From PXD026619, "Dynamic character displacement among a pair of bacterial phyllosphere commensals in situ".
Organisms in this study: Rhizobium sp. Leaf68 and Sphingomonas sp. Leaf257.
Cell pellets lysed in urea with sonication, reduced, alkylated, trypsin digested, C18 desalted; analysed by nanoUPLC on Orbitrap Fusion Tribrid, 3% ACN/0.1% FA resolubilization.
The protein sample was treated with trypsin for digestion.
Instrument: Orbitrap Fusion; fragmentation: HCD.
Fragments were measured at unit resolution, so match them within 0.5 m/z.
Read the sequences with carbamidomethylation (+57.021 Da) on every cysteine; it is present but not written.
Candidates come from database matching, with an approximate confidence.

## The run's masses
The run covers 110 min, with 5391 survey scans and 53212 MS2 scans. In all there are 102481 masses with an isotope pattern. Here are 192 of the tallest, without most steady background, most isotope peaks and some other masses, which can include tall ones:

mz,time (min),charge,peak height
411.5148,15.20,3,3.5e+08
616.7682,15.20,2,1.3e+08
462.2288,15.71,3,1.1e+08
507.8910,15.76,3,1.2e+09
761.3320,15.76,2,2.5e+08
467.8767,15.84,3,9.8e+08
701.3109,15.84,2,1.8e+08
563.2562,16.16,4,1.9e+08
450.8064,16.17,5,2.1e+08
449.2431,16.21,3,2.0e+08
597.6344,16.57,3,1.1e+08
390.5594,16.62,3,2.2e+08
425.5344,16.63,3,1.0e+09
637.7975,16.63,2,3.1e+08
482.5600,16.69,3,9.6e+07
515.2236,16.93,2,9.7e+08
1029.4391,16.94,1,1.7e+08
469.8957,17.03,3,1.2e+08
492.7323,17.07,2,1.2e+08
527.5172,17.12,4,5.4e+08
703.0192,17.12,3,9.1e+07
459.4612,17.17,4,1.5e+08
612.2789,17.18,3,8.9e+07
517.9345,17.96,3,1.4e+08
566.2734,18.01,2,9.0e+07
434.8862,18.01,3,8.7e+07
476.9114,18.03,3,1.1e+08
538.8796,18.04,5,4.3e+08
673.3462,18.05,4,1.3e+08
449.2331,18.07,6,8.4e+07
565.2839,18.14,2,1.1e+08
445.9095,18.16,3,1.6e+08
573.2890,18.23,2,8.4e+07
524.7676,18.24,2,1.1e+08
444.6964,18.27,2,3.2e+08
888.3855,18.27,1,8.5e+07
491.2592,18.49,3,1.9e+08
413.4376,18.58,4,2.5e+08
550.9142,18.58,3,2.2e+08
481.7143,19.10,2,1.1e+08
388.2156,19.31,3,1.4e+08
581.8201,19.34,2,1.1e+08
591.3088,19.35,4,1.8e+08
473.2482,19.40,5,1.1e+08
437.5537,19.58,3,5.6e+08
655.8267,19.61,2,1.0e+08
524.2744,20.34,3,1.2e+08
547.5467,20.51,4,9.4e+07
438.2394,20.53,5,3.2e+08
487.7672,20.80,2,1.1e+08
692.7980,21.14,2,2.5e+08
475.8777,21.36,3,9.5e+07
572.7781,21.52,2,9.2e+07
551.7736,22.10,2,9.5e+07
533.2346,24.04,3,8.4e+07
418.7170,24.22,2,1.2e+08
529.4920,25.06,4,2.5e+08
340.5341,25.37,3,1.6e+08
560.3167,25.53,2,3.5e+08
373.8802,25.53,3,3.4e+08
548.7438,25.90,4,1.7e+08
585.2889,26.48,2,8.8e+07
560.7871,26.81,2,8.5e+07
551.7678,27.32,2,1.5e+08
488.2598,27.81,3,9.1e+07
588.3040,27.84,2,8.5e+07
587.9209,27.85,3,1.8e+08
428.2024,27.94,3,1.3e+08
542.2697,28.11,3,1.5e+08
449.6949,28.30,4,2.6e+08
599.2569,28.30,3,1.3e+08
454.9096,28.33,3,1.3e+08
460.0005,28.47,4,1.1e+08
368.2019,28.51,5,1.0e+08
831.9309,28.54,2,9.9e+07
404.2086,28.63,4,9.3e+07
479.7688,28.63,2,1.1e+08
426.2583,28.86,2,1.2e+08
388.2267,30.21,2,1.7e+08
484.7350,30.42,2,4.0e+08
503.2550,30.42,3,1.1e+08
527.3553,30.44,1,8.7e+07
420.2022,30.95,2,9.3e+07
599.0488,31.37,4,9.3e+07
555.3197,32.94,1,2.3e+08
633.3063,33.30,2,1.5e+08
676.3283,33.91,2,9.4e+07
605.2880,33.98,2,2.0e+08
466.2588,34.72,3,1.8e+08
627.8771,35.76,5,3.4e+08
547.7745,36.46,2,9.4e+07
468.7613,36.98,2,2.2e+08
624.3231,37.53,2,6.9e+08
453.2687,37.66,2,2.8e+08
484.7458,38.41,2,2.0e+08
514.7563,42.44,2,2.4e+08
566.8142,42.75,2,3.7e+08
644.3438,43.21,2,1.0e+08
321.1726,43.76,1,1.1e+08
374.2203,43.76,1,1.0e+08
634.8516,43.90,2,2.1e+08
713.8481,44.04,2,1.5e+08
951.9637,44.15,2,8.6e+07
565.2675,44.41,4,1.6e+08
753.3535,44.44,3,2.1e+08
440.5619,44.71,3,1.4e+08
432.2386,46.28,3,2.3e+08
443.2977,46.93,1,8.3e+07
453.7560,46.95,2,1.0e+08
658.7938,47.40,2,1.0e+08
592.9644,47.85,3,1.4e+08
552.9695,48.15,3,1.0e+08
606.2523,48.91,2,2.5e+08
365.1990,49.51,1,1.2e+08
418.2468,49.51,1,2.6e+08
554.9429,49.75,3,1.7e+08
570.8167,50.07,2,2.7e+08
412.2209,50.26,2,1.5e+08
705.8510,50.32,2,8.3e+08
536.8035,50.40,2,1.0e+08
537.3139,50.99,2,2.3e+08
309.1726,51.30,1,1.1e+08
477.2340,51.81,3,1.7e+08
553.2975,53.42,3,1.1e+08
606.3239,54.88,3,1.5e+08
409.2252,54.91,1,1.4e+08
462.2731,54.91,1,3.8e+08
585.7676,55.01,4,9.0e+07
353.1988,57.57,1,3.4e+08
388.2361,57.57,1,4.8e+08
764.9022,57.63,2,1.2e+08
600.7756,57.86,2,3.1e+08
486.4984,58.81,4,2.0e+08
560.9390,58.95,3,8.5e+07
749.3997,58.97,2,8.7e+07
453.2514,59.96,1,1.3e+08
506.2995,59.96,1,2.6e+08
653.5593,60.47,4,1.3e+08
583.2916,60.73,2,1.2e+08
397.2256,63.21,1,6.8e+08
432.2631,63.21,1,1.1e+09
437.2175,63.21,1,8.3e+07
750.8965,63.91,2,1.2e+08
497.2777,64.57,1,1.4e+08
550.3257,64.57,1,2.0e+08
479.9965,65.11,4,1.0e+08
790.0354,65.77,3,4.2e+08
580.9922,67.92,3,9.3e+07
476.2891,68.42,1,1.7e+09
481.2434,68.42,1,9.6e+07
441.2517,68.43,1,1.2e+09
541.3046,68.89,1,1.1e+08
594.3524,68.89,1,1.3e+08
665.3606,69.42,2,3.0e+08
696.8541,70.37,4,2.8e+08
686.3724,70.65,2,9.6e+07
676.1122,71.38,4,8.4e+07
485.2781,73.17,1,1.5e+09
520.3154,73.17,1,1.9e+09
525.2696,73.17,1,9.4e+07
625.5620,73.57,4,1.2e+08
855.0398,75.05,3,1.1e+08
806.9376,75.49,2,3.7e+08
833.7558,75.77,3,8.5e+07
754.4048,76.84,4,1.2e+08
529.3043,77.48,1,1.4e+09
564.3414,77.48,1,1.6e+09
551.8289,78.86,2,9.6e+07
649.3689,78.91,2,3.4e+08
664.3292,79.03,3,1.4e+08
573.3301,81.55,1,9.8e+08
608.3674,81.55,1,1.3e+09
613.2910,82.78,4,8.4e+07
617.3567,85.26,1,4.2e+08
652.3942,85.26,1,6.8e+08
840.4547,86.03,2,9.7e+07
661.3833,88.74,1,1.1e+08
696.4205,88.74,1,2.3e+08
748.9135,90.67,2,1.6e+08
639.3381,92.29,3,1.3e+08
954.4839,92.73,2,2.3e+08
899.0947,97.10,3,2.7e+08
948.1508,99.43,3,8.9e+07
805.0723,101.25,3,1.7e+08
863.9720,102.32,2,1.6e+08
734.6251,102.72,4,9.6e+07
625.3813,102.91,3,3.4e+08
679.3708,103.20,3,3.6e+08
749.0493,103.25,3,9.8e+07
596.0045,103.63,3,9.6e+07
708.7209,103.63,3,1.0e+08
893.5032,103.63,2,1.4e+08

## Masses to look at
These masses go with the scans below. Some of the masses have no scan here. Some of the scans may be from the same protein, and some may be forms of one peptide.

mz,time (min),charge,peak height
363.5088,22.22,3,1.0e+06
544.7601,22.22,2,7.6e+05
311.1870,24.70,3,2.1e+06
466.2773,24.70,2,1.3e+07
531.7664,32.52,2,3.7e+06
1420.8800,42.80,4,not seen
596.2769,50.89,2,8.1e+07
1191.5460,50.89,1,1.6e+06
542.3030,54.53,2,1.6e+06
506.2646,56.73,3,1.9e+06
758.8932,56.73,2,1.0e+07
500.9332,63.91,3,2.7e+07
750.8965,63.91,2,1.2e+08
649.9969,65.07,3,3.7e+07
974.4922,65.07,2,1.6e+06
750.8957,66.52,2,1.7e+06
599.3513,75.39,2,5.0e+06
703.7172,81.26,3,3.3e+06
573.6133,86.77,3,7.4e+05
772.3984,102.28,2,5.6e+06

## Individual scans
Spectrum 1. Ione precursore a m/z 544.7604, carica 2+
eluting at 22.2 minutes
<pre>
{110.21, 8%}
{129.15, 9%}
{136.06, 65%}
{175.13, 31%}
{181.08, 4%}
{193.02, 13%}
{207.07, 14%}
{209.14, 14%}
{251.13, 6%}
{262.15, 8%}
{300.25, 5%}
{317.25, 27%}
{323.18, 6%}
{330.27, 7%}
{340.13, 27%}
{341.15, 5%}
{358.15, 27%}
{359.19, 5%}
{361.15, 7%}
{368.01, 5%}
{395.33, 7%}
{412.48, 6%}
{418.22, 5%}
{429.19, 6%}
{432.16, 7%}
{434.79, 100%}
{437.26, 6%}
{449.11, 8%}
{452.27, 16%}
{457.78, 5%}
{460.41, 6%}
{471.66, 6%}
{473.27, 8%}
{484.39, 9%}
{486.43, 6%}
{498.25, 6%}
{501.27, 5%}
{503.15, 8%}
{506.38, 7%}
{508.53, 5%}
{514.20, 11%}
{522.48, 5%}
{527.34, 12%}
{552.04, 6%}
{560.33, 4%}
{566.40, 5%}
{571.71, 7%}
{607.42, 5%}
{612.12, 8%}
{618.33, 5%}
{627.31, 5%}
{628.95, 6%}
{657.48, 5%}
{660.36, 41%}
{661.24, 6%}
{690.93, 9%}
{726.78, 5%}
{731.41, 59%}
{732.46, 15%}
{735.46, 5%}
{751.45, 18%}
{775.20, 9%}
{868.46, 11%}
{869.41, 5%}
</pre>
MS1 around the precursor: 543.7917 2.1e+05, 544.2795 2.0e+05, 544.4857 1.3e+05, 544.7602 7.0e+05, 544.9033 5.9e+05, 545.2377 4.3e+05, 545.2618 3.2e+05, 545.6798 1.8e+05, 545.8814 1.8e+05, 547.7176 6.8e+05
Identified fragments:
- y1 +R, 175.13
- y3 +AA, 317.25
- y4 +D, 432.16
- y6 +DL, 660.36
- y7 +A, 731.41
- y8 +H, 868.46
- y8^2, 434.79
- b3 +GYH, 358.15
- b4 +A, 429.19
- b6 +DL, 657.48
- y3-NH3, 300.25
- y5-H2O, 527.34
- b3-H2O, 340.13
- a2, 193.02
- a3, 330.27
- immonium H, 110.21
- immonium Y, 136.06
- b3 iso1, 359.19
- y6 iso1, 661.24
- y7 iso1, 732.46
- y8 iso1, 869.41
Match: GYHADLDAAR, probability 99%

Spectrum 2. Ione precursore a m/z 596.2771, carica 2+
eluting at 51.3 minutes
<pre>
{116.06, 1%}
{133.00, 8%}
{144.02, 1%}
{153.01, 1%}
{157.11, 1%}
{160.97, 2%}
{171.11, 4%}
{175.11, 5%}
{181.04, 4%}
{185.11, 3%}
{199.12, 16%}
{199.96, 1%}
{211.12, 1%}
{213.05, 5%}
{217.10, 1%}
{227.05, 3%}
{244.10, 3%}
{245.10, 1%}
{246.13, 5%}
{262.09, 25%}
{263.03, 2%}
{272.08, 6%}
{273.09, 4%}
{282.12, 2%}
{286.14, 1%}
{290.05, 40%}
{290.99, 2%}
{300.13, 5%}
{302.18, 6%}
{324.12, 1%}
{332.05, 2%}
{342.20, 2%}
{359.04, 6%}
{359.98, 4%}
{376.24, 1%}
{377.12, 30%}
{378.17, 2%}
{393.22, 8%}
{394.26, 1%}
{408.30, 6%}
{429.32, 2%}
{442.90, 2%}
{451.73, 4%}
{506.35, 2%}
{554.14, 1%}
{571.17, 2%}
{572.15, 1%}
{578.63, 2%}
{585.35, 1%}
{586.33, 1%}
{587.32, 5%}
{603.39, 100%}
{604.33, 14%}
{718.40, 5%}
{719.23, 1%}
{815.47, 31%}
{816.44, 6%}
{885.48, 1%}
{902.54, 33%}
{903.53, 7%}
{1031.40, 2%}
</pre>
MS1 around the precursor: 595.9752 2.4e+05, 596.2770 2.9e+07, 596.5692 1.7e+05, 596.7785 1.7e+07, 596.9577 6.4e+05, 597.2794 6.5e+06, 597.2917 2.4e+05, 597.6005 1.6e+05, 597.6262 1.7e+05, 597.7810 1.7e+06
Identified fragments:
- y1 +R, 175.11
- y2 +A, 246.13
- y3 +F, 393.22
- y4 +L, 506.35
- y5 +P, 603.39
- y5^2, 302.18
- y6 +D, 718.40
- y7 +P, 815.47
- y7^2, 408.30
- y8 +S, 902.54
- y8^2, 451.73
- b2 +CE, 290.05
- b3 +S, 377.12
- b2-H2O, 272.08
- b3-H2O, 359.04
- a1, 133.00
- a2, 262.09
- parent-H2O^2, 587.32
- b3 iso1, 378.17
- y3 iso1, 394.26
- y5 iso1, 604.33
- y6 iso1, 719.23
- y7 iso1, 816.44
- y8 iso1, 903.53
Match: CESPDPLFAR, probability 99%

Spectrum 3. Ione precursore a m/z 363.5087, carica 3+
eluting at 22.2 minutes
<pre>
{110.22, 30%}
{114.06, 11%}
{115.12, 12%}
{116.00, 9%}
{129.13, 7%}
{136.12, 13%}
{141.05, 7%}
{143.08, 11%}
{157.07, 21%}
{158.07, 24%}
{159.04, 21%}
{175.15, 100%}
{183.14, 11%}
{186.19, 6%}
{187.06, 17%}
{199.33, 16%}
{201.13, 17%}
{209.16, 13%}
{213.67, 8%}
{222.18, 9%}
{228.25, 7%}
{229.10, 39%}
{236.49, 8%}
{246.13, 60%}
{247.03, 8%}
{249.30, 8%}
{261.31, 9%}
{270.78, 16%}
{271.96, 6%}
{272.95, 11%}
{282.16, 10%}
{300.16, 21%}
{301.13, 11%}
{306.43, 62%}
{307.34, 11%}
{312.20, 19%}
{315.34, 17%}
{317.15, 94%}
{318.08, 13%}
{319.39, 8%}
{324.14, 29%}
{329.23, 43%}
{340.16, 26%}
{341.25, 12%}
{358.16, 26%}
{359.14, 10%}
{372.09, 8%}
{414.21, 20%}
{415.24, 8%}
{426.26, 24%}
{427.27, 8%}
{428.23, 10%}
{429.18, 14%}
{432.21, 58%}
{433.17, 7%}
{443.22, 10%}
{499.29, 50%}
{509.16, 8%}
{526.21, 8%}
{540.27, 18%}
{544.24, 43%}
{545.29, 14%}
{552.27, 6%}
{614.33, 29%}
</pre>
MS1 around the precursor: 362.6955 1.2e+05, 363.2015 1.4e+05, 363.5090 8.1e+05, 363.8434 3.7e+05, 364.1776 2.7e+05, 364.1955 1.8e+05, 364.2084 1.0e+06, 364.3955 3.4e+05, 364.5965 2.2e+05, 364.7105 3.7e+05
The same neutral mass as scan 1, at another charge and at about the same time. Recurring here: that scan's b3, b4, y1, y3 and y4.
Identified fragments:
- y1 +R, 175.15
- y2 +A, 246.13
- y3 +A, 317.15
- y4 +D, 432.21
- b3 +GYH, 358.16
- b4 +A, 429.18
- b5 +D, 544.24
- b6^2 +L, 329.23
- y1-H2O, 157.07
- y1-NH3, 158.07
- y2-NH3, 229.10
- y3-NH3, 300.16
- y4-H2O, 414.21
- b3-H2O, 340.16
- b5-H2O, 526.21
- immonium H, 110.22
- immonium Y, 136.12
- y4 iso1, 433.17
Match: GYHADLDAAR, probability 99%

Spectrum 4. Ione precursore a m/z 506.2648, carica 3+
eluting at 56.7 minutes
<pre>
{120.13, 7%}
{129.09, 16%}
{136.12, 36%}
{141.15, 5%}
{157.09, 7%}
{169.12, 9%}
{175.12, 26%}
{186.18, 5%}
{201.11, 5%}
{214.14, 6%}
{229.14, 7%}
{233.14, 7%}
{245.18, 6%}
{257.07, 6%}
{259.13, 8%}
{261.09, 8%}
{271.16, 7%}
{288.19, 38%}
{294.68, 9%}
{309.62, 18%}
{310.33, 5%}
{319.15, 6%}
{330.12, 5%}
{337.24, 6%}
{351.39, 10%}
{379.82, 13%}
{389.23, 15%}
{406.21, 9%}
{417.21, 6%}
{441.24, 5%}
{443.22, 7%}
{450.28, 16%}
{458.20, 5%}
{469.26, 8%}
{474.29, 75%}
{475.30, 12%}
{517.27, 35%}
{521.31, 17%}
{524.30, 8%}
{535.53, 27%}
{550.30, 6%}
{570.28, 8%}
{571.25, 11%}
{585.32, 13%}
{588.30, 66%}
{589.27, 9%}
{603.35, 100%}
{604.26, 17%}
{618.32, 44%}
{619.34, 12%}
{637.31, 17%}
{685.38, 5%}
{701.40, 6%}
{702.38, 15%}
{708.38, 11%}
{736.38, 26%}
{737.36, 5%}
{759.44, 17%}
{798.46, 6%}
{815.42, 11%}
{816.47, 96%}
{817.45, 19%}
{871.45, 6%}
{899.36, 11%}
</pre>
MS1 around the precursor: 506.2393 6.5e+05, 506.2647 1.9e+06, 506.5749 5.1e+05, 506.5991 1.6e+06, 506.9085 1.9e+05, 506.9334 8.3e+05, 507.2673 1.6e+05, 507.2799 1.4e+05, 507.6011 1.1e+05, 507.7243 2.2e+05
Identified fragments:
- y1 +R, 175.12
- y2 +I, 288.19
- y3 +E, 417.21
- y4 +G, 474.29
- y5 +E, 603.35
- y6 +V, 702.38
- y7 +G, 759.44
- y8 +G, 816.47
- b2 +M(+15.99)L, 261.09
- b3 +Q, 389.23
- b4 +Q, 517.27
- b5 +A, 588.30
- b5^2, 294.68
- b6 +I, 701.40
- b7^2 +G, 379.82
- b8 +G, 815.42
- y1-H2O, 157.09
- y2-NH3, 271.16
- y5-H2O, 585.32
- b5-H2O, 570.28
- b5-NH3, 571.25
- a1, 120.13
- a2, 233.14
- y4 iso1, 475.30
- b5 iso1, 589.27
- y5 iso1, 604.26
- y8 iso1, 817.45
Match: M(+15.99)LQQAIGGVEGEIR, probability 99%

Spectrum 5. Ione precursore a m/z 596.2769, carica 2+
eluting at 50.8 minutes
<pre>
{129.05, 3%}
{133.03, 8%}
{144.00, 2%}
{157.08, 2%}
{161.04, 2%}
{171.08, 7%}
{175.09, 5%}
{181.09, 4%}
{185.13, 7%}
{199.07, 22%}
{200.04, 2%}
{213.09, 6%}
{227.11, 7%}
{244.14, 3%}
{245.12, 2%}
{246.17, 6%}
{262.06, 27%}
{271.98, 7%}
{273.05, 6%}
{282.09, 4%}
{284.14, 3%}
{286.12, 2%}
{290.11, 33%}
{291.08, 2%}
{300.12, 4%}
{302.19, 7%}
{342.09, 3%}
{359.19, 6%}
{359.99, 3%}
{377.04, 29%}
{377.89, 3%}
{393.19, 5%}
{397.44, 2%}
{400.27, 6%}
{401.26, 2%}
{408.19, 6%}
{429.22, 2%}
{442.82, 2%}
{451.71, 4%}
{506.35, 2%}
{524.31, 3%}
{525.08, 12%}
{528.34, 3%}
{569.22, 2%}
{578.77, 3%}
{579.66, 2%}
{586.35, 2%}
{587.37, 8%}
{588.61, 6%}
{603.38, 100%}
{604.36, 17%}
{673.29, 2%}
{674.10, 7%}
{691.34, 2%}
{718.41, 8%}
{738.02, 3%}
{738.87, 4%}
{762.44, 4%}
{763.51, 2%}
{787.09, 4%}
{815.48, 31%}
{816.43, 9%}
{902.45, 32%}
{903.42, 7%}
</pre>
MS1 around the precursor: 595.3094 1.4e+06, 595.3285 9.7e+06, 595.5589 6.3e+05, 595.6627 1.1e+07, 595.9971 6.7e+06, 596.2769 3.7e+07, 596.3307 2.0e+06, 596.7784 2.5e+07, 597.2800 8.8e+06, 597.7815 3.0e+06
Same precursor as scan 2 and at about the same time. Recurring here: that scan's y3, y4, y5, y5^2, y6, y7, y8 and y8^2.
Identified fragments:
- y1 +R, 175.09
- y2 +A, 246.17
- y3 +F, 393.19
- y4 +L, 506.35
- y5 +P, 603.38
- y5^2, 302.19
- y6 +D, 718.41
- y7 +P, 815.48
- y8 +S, 902.45
- y8^2, 451.71
- b2 +CE, 290.11
- b3 +S, 377.04
- y1-H2O, 157.08
- y5-NH3, 586.35
- b3-H2O, 359.19
- a1, 133.03
- a2, 262.06
- b3 iso1, 377.89
- y5 iso1, 604.36
- y7 iso1, 816.43
- y8 iso1, 903.42
Match: CESPDPLFAR, probability 99%

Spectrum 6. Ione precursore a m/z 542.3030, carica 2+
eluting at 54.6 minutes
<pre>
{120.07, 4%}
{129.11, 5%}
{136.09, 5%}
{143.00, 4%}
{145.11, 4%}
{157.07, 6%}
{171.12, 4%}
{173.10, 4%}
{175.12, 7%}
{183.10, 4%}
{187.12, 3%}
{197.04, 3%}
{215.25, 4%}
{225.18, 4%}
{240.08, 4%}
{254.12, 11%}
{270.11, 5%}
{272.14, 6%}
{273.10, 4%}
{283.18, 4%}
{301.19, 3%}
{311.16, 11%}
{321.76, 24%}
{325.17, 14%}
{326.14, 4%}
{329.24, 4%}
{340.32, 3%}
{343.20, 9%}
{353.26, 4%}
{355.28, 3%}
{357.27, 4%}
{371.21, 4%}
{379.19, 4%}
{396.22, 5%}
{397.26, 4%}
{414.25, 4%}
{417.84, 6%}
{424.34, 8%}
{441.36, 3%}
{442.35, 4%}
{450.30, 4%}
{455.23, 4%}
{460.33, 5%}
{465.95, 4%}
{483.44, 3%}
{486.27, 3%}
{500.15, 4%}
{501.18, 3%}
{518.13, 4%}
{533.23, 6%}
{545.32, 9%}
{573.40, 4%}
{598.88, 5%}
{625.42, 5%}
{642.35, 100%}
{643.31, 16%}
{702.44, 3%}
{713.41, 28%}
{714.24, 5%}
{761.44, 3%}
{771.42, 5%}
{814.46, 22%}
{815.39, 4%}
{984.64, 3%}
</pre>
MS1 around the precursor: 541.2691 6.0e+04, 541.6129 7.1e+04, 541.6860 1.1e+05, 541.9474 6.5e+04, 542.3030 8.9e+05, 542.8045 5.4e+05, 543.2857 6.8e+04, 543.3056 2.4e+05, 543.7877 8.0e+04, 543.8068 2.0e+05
Identified fragments:
- y1 +R, 175.12
- y4 +PCL, 545.32
- y5 +P, 642.35
- y5^2, 321.76
- y6 +A, 713.41
- y7 +T, 814.46
- y9 +GL, 984.64
- b2 +VG, 157.07
- b4 +LT, 371.21
- b5 +A, 442.35
- y5-NH3, 625.42
- b4-H2O, 353.26
- b5-H2O, 424.34
- a2, 129.11
- a4, 343.20
- a5, 414.25
- y5 iso1, 643.31
- y6 iso1, 714.24
- y7 iso1, 815.39
Match: VGLTAPPCLR, probability 99%

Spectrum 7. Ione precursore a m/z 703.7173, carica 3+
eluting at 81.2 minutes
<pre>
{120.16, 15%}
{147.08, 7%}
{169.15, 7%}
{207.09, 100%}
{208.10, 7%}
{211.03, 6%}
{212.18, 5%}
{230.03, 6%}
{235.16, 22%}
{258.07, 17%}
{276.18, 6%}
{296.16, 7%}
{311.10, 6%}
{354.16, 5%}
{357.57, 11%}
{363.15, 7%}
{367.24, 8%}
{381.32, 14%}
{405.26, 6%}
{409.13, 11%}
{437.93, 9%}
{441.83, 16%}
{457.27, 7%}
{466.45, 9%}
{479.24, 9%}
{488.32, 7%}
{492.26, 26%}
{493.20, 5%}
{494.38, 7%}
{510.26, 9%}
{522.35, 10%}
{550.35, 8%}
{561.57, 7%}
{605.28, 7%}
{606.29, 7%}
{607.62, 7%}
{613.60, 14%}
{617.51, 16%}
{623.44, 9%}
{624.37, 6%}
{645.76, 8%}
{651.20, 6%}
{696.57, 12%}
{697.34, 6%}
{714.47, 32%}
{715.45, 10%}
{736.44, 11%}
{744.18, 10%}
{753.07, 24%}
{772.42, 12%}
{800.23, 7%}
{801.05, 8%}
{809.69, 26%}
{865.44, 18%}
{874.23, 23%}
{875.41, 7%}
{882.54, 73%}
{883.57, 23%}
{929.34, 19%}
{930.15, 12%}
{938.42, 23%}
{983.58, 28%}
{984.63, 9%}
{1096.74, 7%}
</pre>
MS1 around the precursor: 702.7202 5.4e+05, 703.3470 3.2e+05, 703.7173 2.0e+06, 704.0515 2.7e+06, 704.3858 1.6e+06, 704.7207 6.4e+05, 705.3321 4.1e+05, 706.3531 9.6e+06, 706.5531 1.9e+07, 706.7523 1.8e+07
Identified fragments:
- y1 +K, 147.08
- y7, 714.47
- y9 +PA, 882.54
- y9^2, 441.83
- y10 +T, 983.58
- y11 +L, 1096.74
- y13^2 +GH, 645.76
- y14^2 +T, 696.57
- y15^2 +L, 753.07
- y16^2 +I, 809.69
- y17^2 +E, 874.23
- y18^2 +Q, 938.42
- b2 +SF, 235.16
- b3 +Q, 363.15
- b4 +E, 492.26
- b5 +I, 605.28
- y15-H2O^2, 744.18
- a2, 207.09
- y12^2 or y6, 617.51
- immonium F, 120.16
- b4 iso1, 493.20
- y7 iso1, 715.45
- y9 iso1, 883.57
- y10 iso1, 984.63
Match: SFQEILTGHLTPAPNVASVK, probability 99%

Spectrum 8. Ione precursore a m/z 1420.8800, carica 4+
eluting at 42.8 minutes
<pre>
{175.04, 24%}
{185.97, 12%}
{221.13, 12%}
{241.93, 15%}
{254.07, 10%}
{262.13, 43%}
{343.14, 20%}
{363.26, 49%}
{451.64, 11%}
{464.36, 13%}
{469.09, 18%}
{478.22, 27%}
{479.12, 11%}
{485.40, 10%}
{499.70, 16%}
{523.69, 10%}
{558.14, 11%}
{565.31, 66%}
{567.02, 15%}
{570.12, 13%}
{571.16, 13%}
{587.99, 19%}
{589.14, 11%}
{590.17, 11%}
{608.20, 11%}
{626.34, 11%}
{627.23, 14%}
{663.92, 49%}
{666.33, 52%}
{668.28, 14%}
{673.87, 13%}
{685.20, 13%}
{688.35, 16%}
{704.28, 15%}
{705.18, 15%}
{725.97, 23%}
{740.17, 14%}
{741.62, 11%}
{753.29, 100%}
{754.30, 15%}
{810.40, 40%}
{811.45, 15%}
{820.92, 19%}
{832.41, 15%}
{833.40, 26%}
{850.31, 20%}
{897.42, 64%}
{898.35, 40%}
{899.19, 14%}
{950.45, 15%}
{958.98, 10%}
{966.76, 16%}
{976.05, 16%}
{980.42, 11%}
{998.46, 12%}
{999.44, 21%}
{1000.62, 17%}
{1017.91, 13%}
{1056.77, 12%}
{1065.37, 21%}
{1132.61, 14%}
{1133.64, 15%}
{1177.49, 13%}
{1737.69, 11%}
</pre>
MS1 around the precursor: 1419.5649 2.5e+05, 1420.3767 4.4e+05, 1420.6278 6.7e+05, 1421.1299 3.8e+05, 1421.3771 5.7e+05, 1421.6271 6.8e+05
Identified fragments: no ion series assigned
Match: no peptide assigned

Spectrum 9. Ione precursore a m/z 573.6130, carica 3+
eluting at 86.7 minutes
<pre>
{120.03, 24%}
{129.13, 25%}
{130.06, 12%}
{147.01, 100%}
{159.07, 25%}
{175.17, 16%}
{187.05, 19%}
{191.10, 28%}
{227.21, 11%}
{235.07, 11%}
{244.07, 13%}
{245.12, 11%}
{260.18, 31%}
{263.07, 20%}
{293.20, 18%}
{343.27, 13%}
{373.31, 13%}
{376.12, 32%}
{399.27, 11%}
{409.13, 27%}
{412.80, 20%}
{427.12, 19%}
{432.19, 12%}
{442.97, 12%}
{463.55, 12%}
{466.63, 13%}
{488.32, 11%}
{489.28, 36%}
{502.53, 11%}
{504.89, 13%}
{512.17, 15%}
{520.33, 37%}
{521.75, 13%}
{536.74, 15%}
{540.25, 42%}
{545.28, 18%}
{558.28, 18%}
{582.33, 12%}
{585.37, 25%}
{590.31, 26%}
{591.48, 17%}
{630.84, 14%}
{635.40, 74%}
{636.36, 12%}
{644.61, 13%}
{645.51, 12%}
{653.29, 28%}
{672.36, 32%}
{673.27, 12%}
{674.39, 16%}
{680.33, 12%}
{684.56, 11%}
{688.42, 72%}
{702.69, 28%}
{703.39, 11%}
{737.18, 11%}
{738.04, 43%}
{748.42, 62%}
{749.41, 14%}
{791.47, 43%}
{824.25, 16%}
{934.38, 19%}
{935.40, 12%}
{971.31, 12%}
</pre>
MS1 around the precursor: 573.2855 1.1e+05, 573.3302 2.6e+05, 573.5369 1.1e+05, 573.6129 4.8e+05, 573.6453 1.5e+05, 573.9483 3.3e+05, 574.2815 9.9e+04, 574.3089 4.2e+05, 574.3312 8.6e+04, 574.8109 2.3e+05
Identified fragments:
- y1 +K, 147.01
- y2 +L, 260.18
- y3 +I, 373.31
- y4 +F, 520.33
- y5 +D, 635.40
- y6 +I, 748.42
- b3 +ECH, 427.12
- b4 +M, 558.28
- b8, 971.31
- b3-H2O, 409.13
- b7-H2O, 824.25
- b7-H2O^2, 412.80
- immonium F, 120.03
- y5 iso1, 636.36
- y6 iso1, 749.41
Match: ECHMLNGEIDFILK, probability 99%

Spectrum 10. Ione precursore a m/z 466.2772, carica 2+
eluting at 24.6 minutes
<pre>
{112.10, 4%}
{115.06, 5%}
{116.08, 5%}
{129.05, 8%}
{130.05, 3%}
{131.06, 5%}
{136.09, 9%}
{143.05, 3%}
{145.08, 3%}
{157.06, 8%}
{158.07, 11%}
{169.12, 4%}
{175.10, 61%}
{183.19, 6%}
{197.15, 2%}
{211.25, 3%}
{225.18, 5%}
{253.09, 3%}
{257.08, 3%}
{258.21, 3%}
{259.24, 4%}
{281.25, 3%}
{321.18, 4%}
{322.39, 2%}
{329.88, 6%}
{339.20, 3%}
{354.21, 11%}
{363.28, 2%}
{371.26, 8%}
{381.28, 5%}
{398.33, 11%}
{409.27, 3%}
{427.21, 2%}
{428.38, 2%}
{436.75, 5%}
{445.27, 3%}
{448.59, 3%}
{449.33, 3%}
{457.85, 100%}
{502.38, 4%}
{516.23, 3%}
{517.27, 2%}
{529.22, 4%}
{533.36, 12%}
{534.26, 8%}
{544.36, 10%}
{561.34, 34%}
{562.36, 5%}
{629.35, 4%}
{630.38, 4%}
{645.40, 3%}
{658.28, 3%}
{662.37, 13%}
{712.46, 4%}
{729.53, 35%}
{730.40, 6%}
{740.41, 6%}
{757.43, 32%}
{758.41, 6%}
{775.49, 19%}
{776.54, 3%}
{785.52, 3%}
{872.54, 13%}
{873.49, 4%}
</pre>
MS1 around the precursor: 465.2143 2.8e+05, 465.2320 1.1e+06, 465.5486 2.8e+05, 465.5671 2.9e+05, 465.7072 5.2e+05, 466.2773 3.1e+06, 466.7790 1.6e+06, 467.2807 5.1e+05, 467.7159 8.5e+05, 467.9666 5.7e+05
Identified fragments:
- y1 +R, 175.10
- y3 +PV, 371.26
- y5 +QY, 662.37
- y6 +L, 775.49
- b3 +RLQ, 398.33
- b4 +Y, 561.34
- b5 +P, 658.28
- b6 +V, 757.43
- y1-NH3, 158.07
- y3-NH3, 354.21
- y5-NH3, 645.40
- b2-NH3, 253.09
- b3-NH3, 381.28
- b4-NH3, 544.36
- b6-NH3, 740.41
- a1, 129.05
- a4, 533.36
- a5, 630.38
- immonium Y, 136.09
- b4 iso1, 562.36
- y6 iso1, 776.54
Match: RLQYPVR, probability 99%

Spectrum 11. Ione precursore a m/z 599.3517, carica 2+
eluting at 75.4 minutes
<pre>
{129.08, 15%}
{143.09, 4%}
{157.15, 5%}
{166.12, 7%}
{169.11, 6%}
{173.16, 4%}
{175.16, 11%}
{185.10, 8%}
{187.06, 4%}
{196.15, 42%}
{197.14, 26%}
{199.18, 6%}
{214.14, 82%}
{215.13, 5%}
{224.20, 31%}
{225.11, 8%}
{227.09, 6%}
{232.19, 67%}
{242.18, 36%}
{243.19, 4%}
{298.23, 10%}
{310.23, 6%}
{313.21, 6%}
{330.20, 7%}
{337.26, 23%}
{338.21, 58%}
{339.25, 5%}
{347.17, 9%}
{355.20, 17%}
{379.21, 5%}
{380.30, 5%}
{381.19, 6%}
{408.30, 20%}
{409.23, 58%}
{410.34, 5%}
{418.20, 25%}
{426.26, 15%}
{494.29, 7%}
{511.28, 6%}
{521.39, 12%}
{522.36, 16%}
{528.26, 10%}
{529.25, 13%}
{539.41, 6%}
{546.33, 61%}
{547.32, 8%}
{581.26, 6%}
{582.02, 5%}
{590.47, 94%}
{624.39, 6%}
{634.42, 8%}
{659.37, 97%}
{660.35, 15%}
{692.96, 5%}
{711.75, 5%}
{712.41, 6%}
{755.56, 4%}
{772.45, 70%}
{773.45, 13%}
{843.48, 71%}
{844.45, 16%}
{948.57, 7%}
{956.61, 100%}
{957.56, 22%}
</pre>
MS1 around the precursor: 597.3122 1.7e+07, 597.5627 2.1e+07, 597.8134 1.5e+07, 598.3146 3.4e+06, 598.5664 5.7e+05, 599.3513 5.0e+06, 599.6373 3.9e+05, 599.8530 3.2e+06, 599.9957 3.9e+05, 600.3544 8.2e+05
Identified fragments:
- y1 +R, 175.16
- y2 +G, 232.19
- y3 +D, 347.17
- y4 +A, 418.20
- y5 +Q, 546.33
- y6 +L, 659.37
- y7 +L, 772.45
- y8 +A, 843.48
- y9 +L, 956.61
- b2 +QI, 242.18
- b3 +L, 355.20
- b4 +A, 426.26
- b5 +L, 539.41
- y1-H2O, 157.15
- y5-H2O, 528.26
- y5-NH3, 529.25
- b2-H2O, 224.20
- b3-H2O, 337.26
- b3-NH3, 338.21
- b4-H2O, 408.30
- b4-NH3, 409.23
- b5-H2O, 521.39
- b5-NH3, 522.36
- b6-H2O, 634.42
- b9-H2O, 948.57
- a2, 214.14
- parent-H2O^2, 590.47
- b4-NH3 iso1, 410.34
- y5 iso1, 547.32
- y6 iso1, 660.35
- y7 iso1, 773.45
- y8 iso1, 844.45
- y9 iso1, 957.56
Match: QILALLQADGR, probability 99%

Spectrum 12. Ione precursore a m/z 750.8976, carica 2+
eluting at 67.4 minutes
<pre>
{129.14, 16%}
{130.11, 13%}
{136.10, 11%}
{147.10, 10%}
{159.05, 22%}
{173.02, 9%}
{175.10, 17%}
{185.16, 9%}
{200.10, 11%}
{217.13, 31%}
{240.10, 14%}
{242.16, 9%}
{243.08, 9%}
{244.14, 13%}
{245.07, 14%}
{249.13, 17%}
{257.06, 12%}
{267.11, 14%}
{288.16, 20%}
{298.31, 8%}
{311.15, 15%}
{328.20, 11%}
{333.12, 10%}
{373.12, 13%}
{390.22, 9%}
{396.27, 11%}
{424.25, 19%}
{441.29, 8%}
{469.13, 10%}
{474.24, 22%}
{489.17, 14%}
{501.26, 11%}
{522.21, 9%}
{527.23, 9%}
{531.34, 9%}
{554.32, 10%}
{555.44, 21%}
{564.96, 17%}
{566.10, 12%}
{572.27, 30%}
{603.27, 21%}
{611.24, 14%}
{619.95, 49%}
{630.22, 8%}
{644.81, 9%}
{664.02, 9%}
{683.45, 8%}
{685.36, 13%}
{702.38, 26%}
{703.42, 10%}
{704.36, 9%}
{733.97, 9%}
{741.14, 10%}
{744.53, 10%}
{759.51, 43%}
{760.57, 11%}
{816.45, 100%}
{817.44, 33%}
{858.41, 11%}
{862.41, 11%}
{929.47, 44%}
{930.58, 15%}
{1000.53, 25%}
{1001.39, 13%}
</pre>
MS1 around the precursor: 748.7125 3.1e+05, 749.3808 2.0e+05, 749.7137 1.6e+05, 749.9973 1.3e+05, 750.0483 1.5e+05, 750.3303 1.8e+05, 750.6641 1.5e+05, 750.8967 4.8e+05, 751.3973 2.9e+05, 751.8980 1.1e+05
Against scan 4, the neutral mass is about 15.99 Da lighter. Recurring here: scan 4's y1, y2, y4, y5, y6, y7 and y8. Moved by the same mass: scan 4's b2 to 245.07, b3 to 373.12, b4 to 501.26, b5 to 572.27, b6 to 685.36.
Identified fragments:
- y1 +R, 175.10
- y2 +I, 288.16
- y4 +GE, 474.24
- y5 +E, 603.27
- y6 +V, 702.38
- y7 +G, 759.51
- y8 +G, 816.45
- y9 +I, 929.47
- y10 +A, 1000.53
- y11^2 +Q, 564.96
- b2 +ML, 245.07
- b3 +Q, 373.12
- b4 +Q, 501.26
- b5 +A, 572.27
- b6 +I, 685.36
- y12-H2O^2, 619.95
- b5-H2O, 554.32
- a2, 217.13
- y6 iso1, 703.42
- y7 iso1, 760.57
- y8 iso1, 817.44
- y9 iso1, 930.58
- y10 iso1, 1001.39
Match: MLQQAIGGVEGEIR, probability 99%

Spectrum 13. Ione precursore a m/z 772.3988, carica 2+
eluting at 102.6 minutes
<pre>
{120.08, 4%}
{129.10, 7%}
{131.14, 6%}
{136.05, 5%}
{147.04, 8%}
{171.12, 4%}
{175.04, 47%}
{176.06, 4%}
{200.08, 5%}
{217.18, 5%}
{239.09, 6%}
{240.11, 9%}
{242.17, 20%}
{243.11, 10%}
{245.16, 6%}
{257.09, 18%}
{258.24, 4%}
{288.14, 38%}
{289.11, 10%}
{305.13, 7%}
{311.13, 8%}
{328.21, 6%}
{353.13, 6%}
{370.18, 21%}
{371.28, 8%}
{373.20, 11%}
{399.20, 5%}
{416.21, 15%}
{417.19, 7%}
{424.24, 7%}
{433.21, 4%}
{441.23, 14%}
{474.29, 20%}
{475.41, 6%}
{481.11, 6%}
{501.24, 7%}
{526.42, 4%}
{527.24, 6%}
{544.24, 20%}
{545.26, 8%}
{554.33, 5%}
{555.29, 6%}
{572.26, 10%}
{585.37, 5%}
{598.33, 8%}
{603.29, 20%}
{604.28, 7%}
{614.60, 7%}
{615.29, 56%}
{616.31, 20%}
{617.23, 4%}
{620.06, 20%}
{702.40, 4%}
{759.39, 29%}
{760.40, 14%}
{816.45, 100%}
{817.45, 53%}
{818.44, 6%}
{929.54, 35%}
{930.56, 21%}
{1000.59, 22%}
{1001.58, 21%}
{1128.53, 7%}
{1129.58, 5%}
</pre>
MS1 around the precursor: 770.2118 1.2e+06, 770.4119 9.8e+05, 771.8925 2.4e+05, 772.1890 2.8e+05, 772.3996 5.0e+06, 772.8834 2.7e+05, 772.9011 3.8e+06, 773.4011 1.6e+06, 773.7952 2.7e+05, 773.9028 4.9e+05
Against scan 12, the neutral mass is about 43.00 Da heavier. Recurring here: that scan's y4, y5, y6, y7, y8, y9 and y10. Shifted by that mass: that scan's b3 to 416.21, b4 to 544.24, b5 to 615.29.
Identified fragments:
- y4, 474.29
- y5 +E, 603.29
- y6 +V, 702.40
- y7 +G, 759.39
- y8 +G, 816.45
- y9 +I, 929.54
- y10 +A, 1000.59
- y11 +Q, 1128.53
- b3 +(+43.01)-MLQ, 416.21
- b4 +Q, 544.24
- b5 +A, 615.29
- y5-H2O, 585.37
- y12-H2O^2, 620.06
- b4-NH3, 527.24
- b5-NH3, 598.33
- a1, 147.04
- b1 or y1, 175.04
- b2 or y2, 288.14
- y4 iso1, 475.41
- b4 iso1, 545.26
- y5 iso1, 604.28
- b5 iso1, 616.31
- y7 iso1, 760.40
- y8 iso1, 817.45
- y9 iso1, 930.56
- y11 iso1, 1129.58
Match: (+43.01)-MLQQAIGGVEGEIR, probability 75%

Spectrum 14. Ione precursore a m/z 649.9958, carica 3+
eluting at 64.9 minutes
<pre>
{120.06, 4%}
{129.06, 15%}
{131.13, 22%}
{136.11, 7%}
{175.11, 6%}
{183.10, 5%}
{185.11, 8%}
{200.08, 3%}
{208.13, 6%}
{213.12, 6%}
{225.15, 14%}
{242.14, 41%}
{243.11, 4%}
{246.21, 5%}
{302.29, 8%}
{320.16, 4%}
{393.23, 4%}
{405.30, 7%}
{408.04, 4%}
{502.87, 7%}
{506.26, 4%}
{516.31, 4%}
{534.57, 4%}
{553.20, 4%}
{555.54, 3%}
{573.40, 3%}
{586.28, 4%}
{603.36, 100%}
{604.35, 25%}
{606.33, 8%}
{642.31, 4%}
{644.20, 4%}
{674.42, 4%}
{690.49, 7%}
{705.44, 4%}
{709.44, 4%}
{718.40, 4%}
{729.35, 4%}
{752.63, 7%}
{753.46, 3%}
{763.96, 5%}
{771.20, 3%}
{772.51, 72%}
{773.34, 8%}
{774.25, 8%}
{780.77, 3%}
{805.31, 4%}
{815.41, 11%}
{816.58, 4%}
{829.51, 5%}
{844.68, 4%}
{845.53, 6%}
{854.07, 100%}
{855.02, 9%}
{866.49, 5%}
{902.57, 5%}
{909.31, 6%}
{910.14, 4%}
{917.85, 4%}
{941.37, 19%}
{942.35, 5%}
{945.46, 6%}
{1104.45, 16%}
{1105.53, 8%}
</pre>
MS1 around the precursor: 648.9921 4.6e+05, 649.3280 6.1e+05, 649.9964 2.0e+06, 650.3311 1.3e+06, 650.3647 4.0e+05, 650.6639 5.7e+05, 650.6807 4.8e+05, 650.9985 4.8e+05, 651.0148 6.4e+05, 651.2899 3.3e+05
Relative to scan 2, this peptide measures about 756.43 Da heavier. Shared peaks include scan 2's y1, y2, y3, y4, y5, y6, y7 and y8.
Identified fragments:
- y1 +R, 175.11
- y2 +A, 246.21
- y3 +F, 393.23
- y4 +L, 506.26
- y5 +P, 603.36
- y6 +D, 718.40
- y7 +P, 815.41
- y8 +S, 902.57
- y9^2 +E, 516.31
- y11^2 +RC, 674.42
- y13^2 +PV, 772.51
- y14^2 +Y, 854.07
- b2 +LQ, 242.14
- b3 +Y, 405.30
- y5-NH3, 586.28
- b2-NH3, 225.15
- immonium F, 120.06
- immonium Y, 136.11
- y5 iso1, 604.35
- y7 iso1, 816.58
Match: LQYPVRCESPDPLFAR, probability 99%

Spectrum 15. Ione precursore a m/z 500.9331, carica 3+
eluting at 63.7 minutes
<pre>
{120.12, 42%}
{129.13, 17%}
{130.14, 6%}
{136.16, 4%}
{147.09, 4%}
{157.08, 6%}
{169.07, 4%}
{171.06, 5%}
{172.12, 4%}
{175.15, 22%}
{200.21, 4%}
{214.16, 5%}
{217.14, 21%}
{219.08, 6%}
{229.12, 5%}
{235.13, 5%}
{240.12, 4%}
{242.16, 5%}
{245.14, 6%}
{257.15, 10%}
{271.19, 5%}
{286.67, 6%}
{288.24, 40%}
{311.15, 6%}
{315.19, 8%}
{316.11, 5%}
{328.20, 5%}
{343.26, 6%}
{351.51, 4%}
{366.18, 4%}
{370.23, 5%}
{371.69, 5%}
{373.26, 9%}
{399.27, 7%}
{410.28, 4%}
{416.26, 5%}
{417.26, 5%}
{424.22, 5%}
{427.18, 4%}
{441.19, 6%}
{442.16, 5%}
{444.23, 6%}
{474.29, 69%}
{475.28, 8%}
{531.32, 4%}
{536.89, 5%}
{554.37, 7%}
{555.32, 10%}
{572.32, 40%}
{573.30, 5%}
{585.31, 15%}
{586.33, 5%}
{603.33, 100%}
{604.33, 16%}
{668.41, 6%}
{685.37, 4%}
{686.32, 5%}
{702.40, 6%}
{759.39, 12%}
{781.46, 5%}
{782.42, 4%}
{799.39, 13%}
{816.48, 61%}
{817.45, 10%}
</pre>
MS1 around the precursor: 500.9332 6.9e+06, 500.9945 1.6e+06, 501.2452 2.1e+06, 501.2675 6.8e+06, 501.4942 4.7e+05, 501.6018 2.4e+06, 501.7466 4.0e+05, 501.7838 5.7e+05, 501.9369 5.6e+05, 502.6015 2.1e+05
The same neutral mass as scan 12, at another charge, but 4 min earlier. Shared peaks include that scan's b5, y1, y2, y4, y5, y6, y7 and y8.
Identified fragments:
- y1 +R, 175.15
- y2 +I, 288.24
- y3 +E, 417.26
- y4 +G, 474.29
- y5 +E, 603.33
- y6 +V, 702.40
- y7 +G, 759.39
- y8 +G, 816.48
- b2 +ML, 245.14
- b3 +Q, 373.26
- b5 +QA, 572.32
- y2-NH3, 271.19
- y3-H2O, 399.27
- y5-H2O, 585.31
- b5-NH3, 555.32
- b6-NH3, 668.41
- b8-H2O, 781.46
- a2, 217.14
- b8 or y8-NH3, 799.39
- y4 iso1, 475.28
- b5 iso1, 573.30
- y5 iso1, 604.33
- y8 iso1, 817.45
Match: MLQQAIGGVEGEIR, probability 99%

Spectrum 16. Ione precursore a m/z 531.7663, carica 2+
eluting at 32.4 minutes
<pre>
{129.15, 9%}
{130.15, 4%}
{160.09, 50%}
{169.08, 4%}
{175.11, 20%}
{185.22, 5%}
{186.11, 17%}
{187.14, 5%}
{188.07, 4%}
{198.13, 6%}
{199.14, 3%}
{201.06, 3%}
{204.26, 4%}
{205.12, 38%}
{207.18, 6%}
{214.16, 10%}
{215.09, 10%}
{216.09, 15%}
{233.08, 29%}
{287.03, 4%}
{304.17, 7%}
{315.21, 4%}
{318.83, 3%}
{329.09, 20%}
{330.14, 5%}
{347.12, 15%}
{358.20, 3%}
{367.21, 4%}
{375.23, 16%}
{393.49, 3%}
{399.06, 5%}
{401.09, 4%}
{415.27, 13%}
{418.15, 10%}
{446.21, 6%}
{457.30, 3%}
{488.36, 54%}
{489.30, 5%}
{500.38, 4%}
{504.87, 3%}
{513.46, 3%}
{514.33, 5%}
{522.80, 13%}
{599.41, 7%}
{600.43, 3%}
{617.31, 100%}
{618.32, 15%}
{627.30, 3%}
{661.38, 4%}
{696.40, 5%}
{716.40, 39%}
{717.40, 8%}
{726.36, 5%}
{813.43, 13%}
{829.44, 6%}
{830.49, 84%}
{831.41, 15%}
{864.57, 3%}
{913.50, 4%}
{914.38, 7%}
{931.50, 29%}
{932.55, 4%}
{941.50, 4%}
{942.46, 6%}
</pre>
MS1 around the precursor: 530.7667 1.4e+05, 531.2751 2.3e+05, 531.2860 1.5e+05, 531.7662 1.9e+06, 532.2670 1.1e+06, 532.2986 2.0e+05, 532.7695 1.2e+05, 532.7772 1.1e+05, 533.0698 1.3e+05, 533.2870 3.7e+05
Identified fragments:
- y1 +R, 175.11
- y2 +E, 304.17
- y3 +A, 375.23
- y4 +L, 488.36
- y5 +E, 617.31
- y6 +V, 716.40
- y7 +N, 830.49
- y8 +T, 931.50
- b2 +MT, 233.08
- b3 +N, 347.12
- b4 +V, 446.21
- y3-NH3, 358.20
- y5-H2O, 599.41
- y7-NH3, 813.43
- y8-H2O, 913.50
- y8-NH3, 914.38
- b2-H2O, 215.09
- b2-NH3, 216.09
- b3-H2O, 329.09
- a2, 205.12
- parent-H2O^2, 522.80
- y4 iso1, 489.30
- y5-H2O iso1, 600.43
- y5 iso1, 618.32
- y6 iso1, 717.40
- y7 iso1, 831.41
- y8 iso1, 932.55
Match: MTNVELAER, probability 99%

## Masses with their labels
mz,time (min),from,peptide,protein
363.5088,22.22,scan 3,GYHADLDAAR,ArsR family transcriptional regulator (A0A147J149)
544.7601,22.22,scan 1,GYHADLDAAR,ArsR family transcriptional regulator (A0A147J149)
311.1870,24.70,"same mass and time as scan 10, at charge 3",RLQYPVR,Catalase (A0A7Y7QY17)
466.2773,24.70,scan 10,RLQYPVR,Catalase (A0A7Y7QY17)
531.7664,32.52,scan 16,MTNVELAER,ArsR family transcriptional regulator (A0A147J149)
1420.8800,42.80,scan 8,unlabelled,-
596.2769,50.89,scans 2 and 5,CESPDPLFAR,Catalase (A0A7Y7QY17)
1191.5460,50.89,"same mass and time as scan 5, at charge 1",CESPDPLFAR,Catalase (A0A7Y7QY17)
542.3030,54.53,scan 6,VGLTAPPCLR,ArsR family transcriptional regulator (A0A147J149)
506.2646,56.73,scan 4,M(+15.99)LQQAIGGVEGEIR,Catalase (A0A7Y7QY17)
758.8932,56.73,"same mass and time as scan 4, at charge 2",M(+15.99)LQQAIGGVEGEIR,Catalase (A0A7Y7QY17)
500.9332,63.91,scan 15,MLQQAIGGVEGEIR,Catalase (A0A7Y7QY17)
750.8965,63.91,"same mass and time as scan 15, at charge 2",MLQQAIGGVEGEIR,Catalase (A0A7Y7QY17)
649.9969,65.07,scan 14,LQYPVRCESPDPLFAR,Catalase (A0A7Y7QY17)
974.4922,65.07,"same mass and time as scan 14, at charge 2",LQYPVRCESPDPLFAR,Catalase (A0A7Y7QY17)
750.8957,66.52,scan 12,MLQQAIGGVEGEIR,Catalase (A0A7Y7QY17)
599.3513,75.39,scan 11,QILALLQADGR,ArsR family transcriptional regulator (A0A147J149)
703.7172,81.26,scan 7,SFQEILTGHLTPAPNVASVK,ArsR family transcriptional regulator (A0A147J149)
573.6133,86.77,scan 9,ECHMLNGEIDFILK,ArsR family transcriptional regulator (A0A147J149)
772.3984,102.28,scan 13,(+43.01)-MLQQAIGGVEGEIR (uncertain),"Catalase (A0A7Y7QY17), if the peptide is right"

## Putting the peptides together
- Scans 1, 3, 6, 7, 9, 11 and 16: 6 peptides of ArsR family transcriptional regulator (HKX05_03155, A0A147J149, Sphingomonas sanguinis). These scans cover residues 9-38, 51-60, 96-109 and 117-136 of its 155 residues.
- Scans 2, 4, 5, 10, 12, 14 and 15: 4 peptides of Catalase (HKX05_01145, A0A7Y7QY17, Sphingomonas sanguinis). These scans cover residues 7-37 of its 288 residues. Scan 13 may belong here too.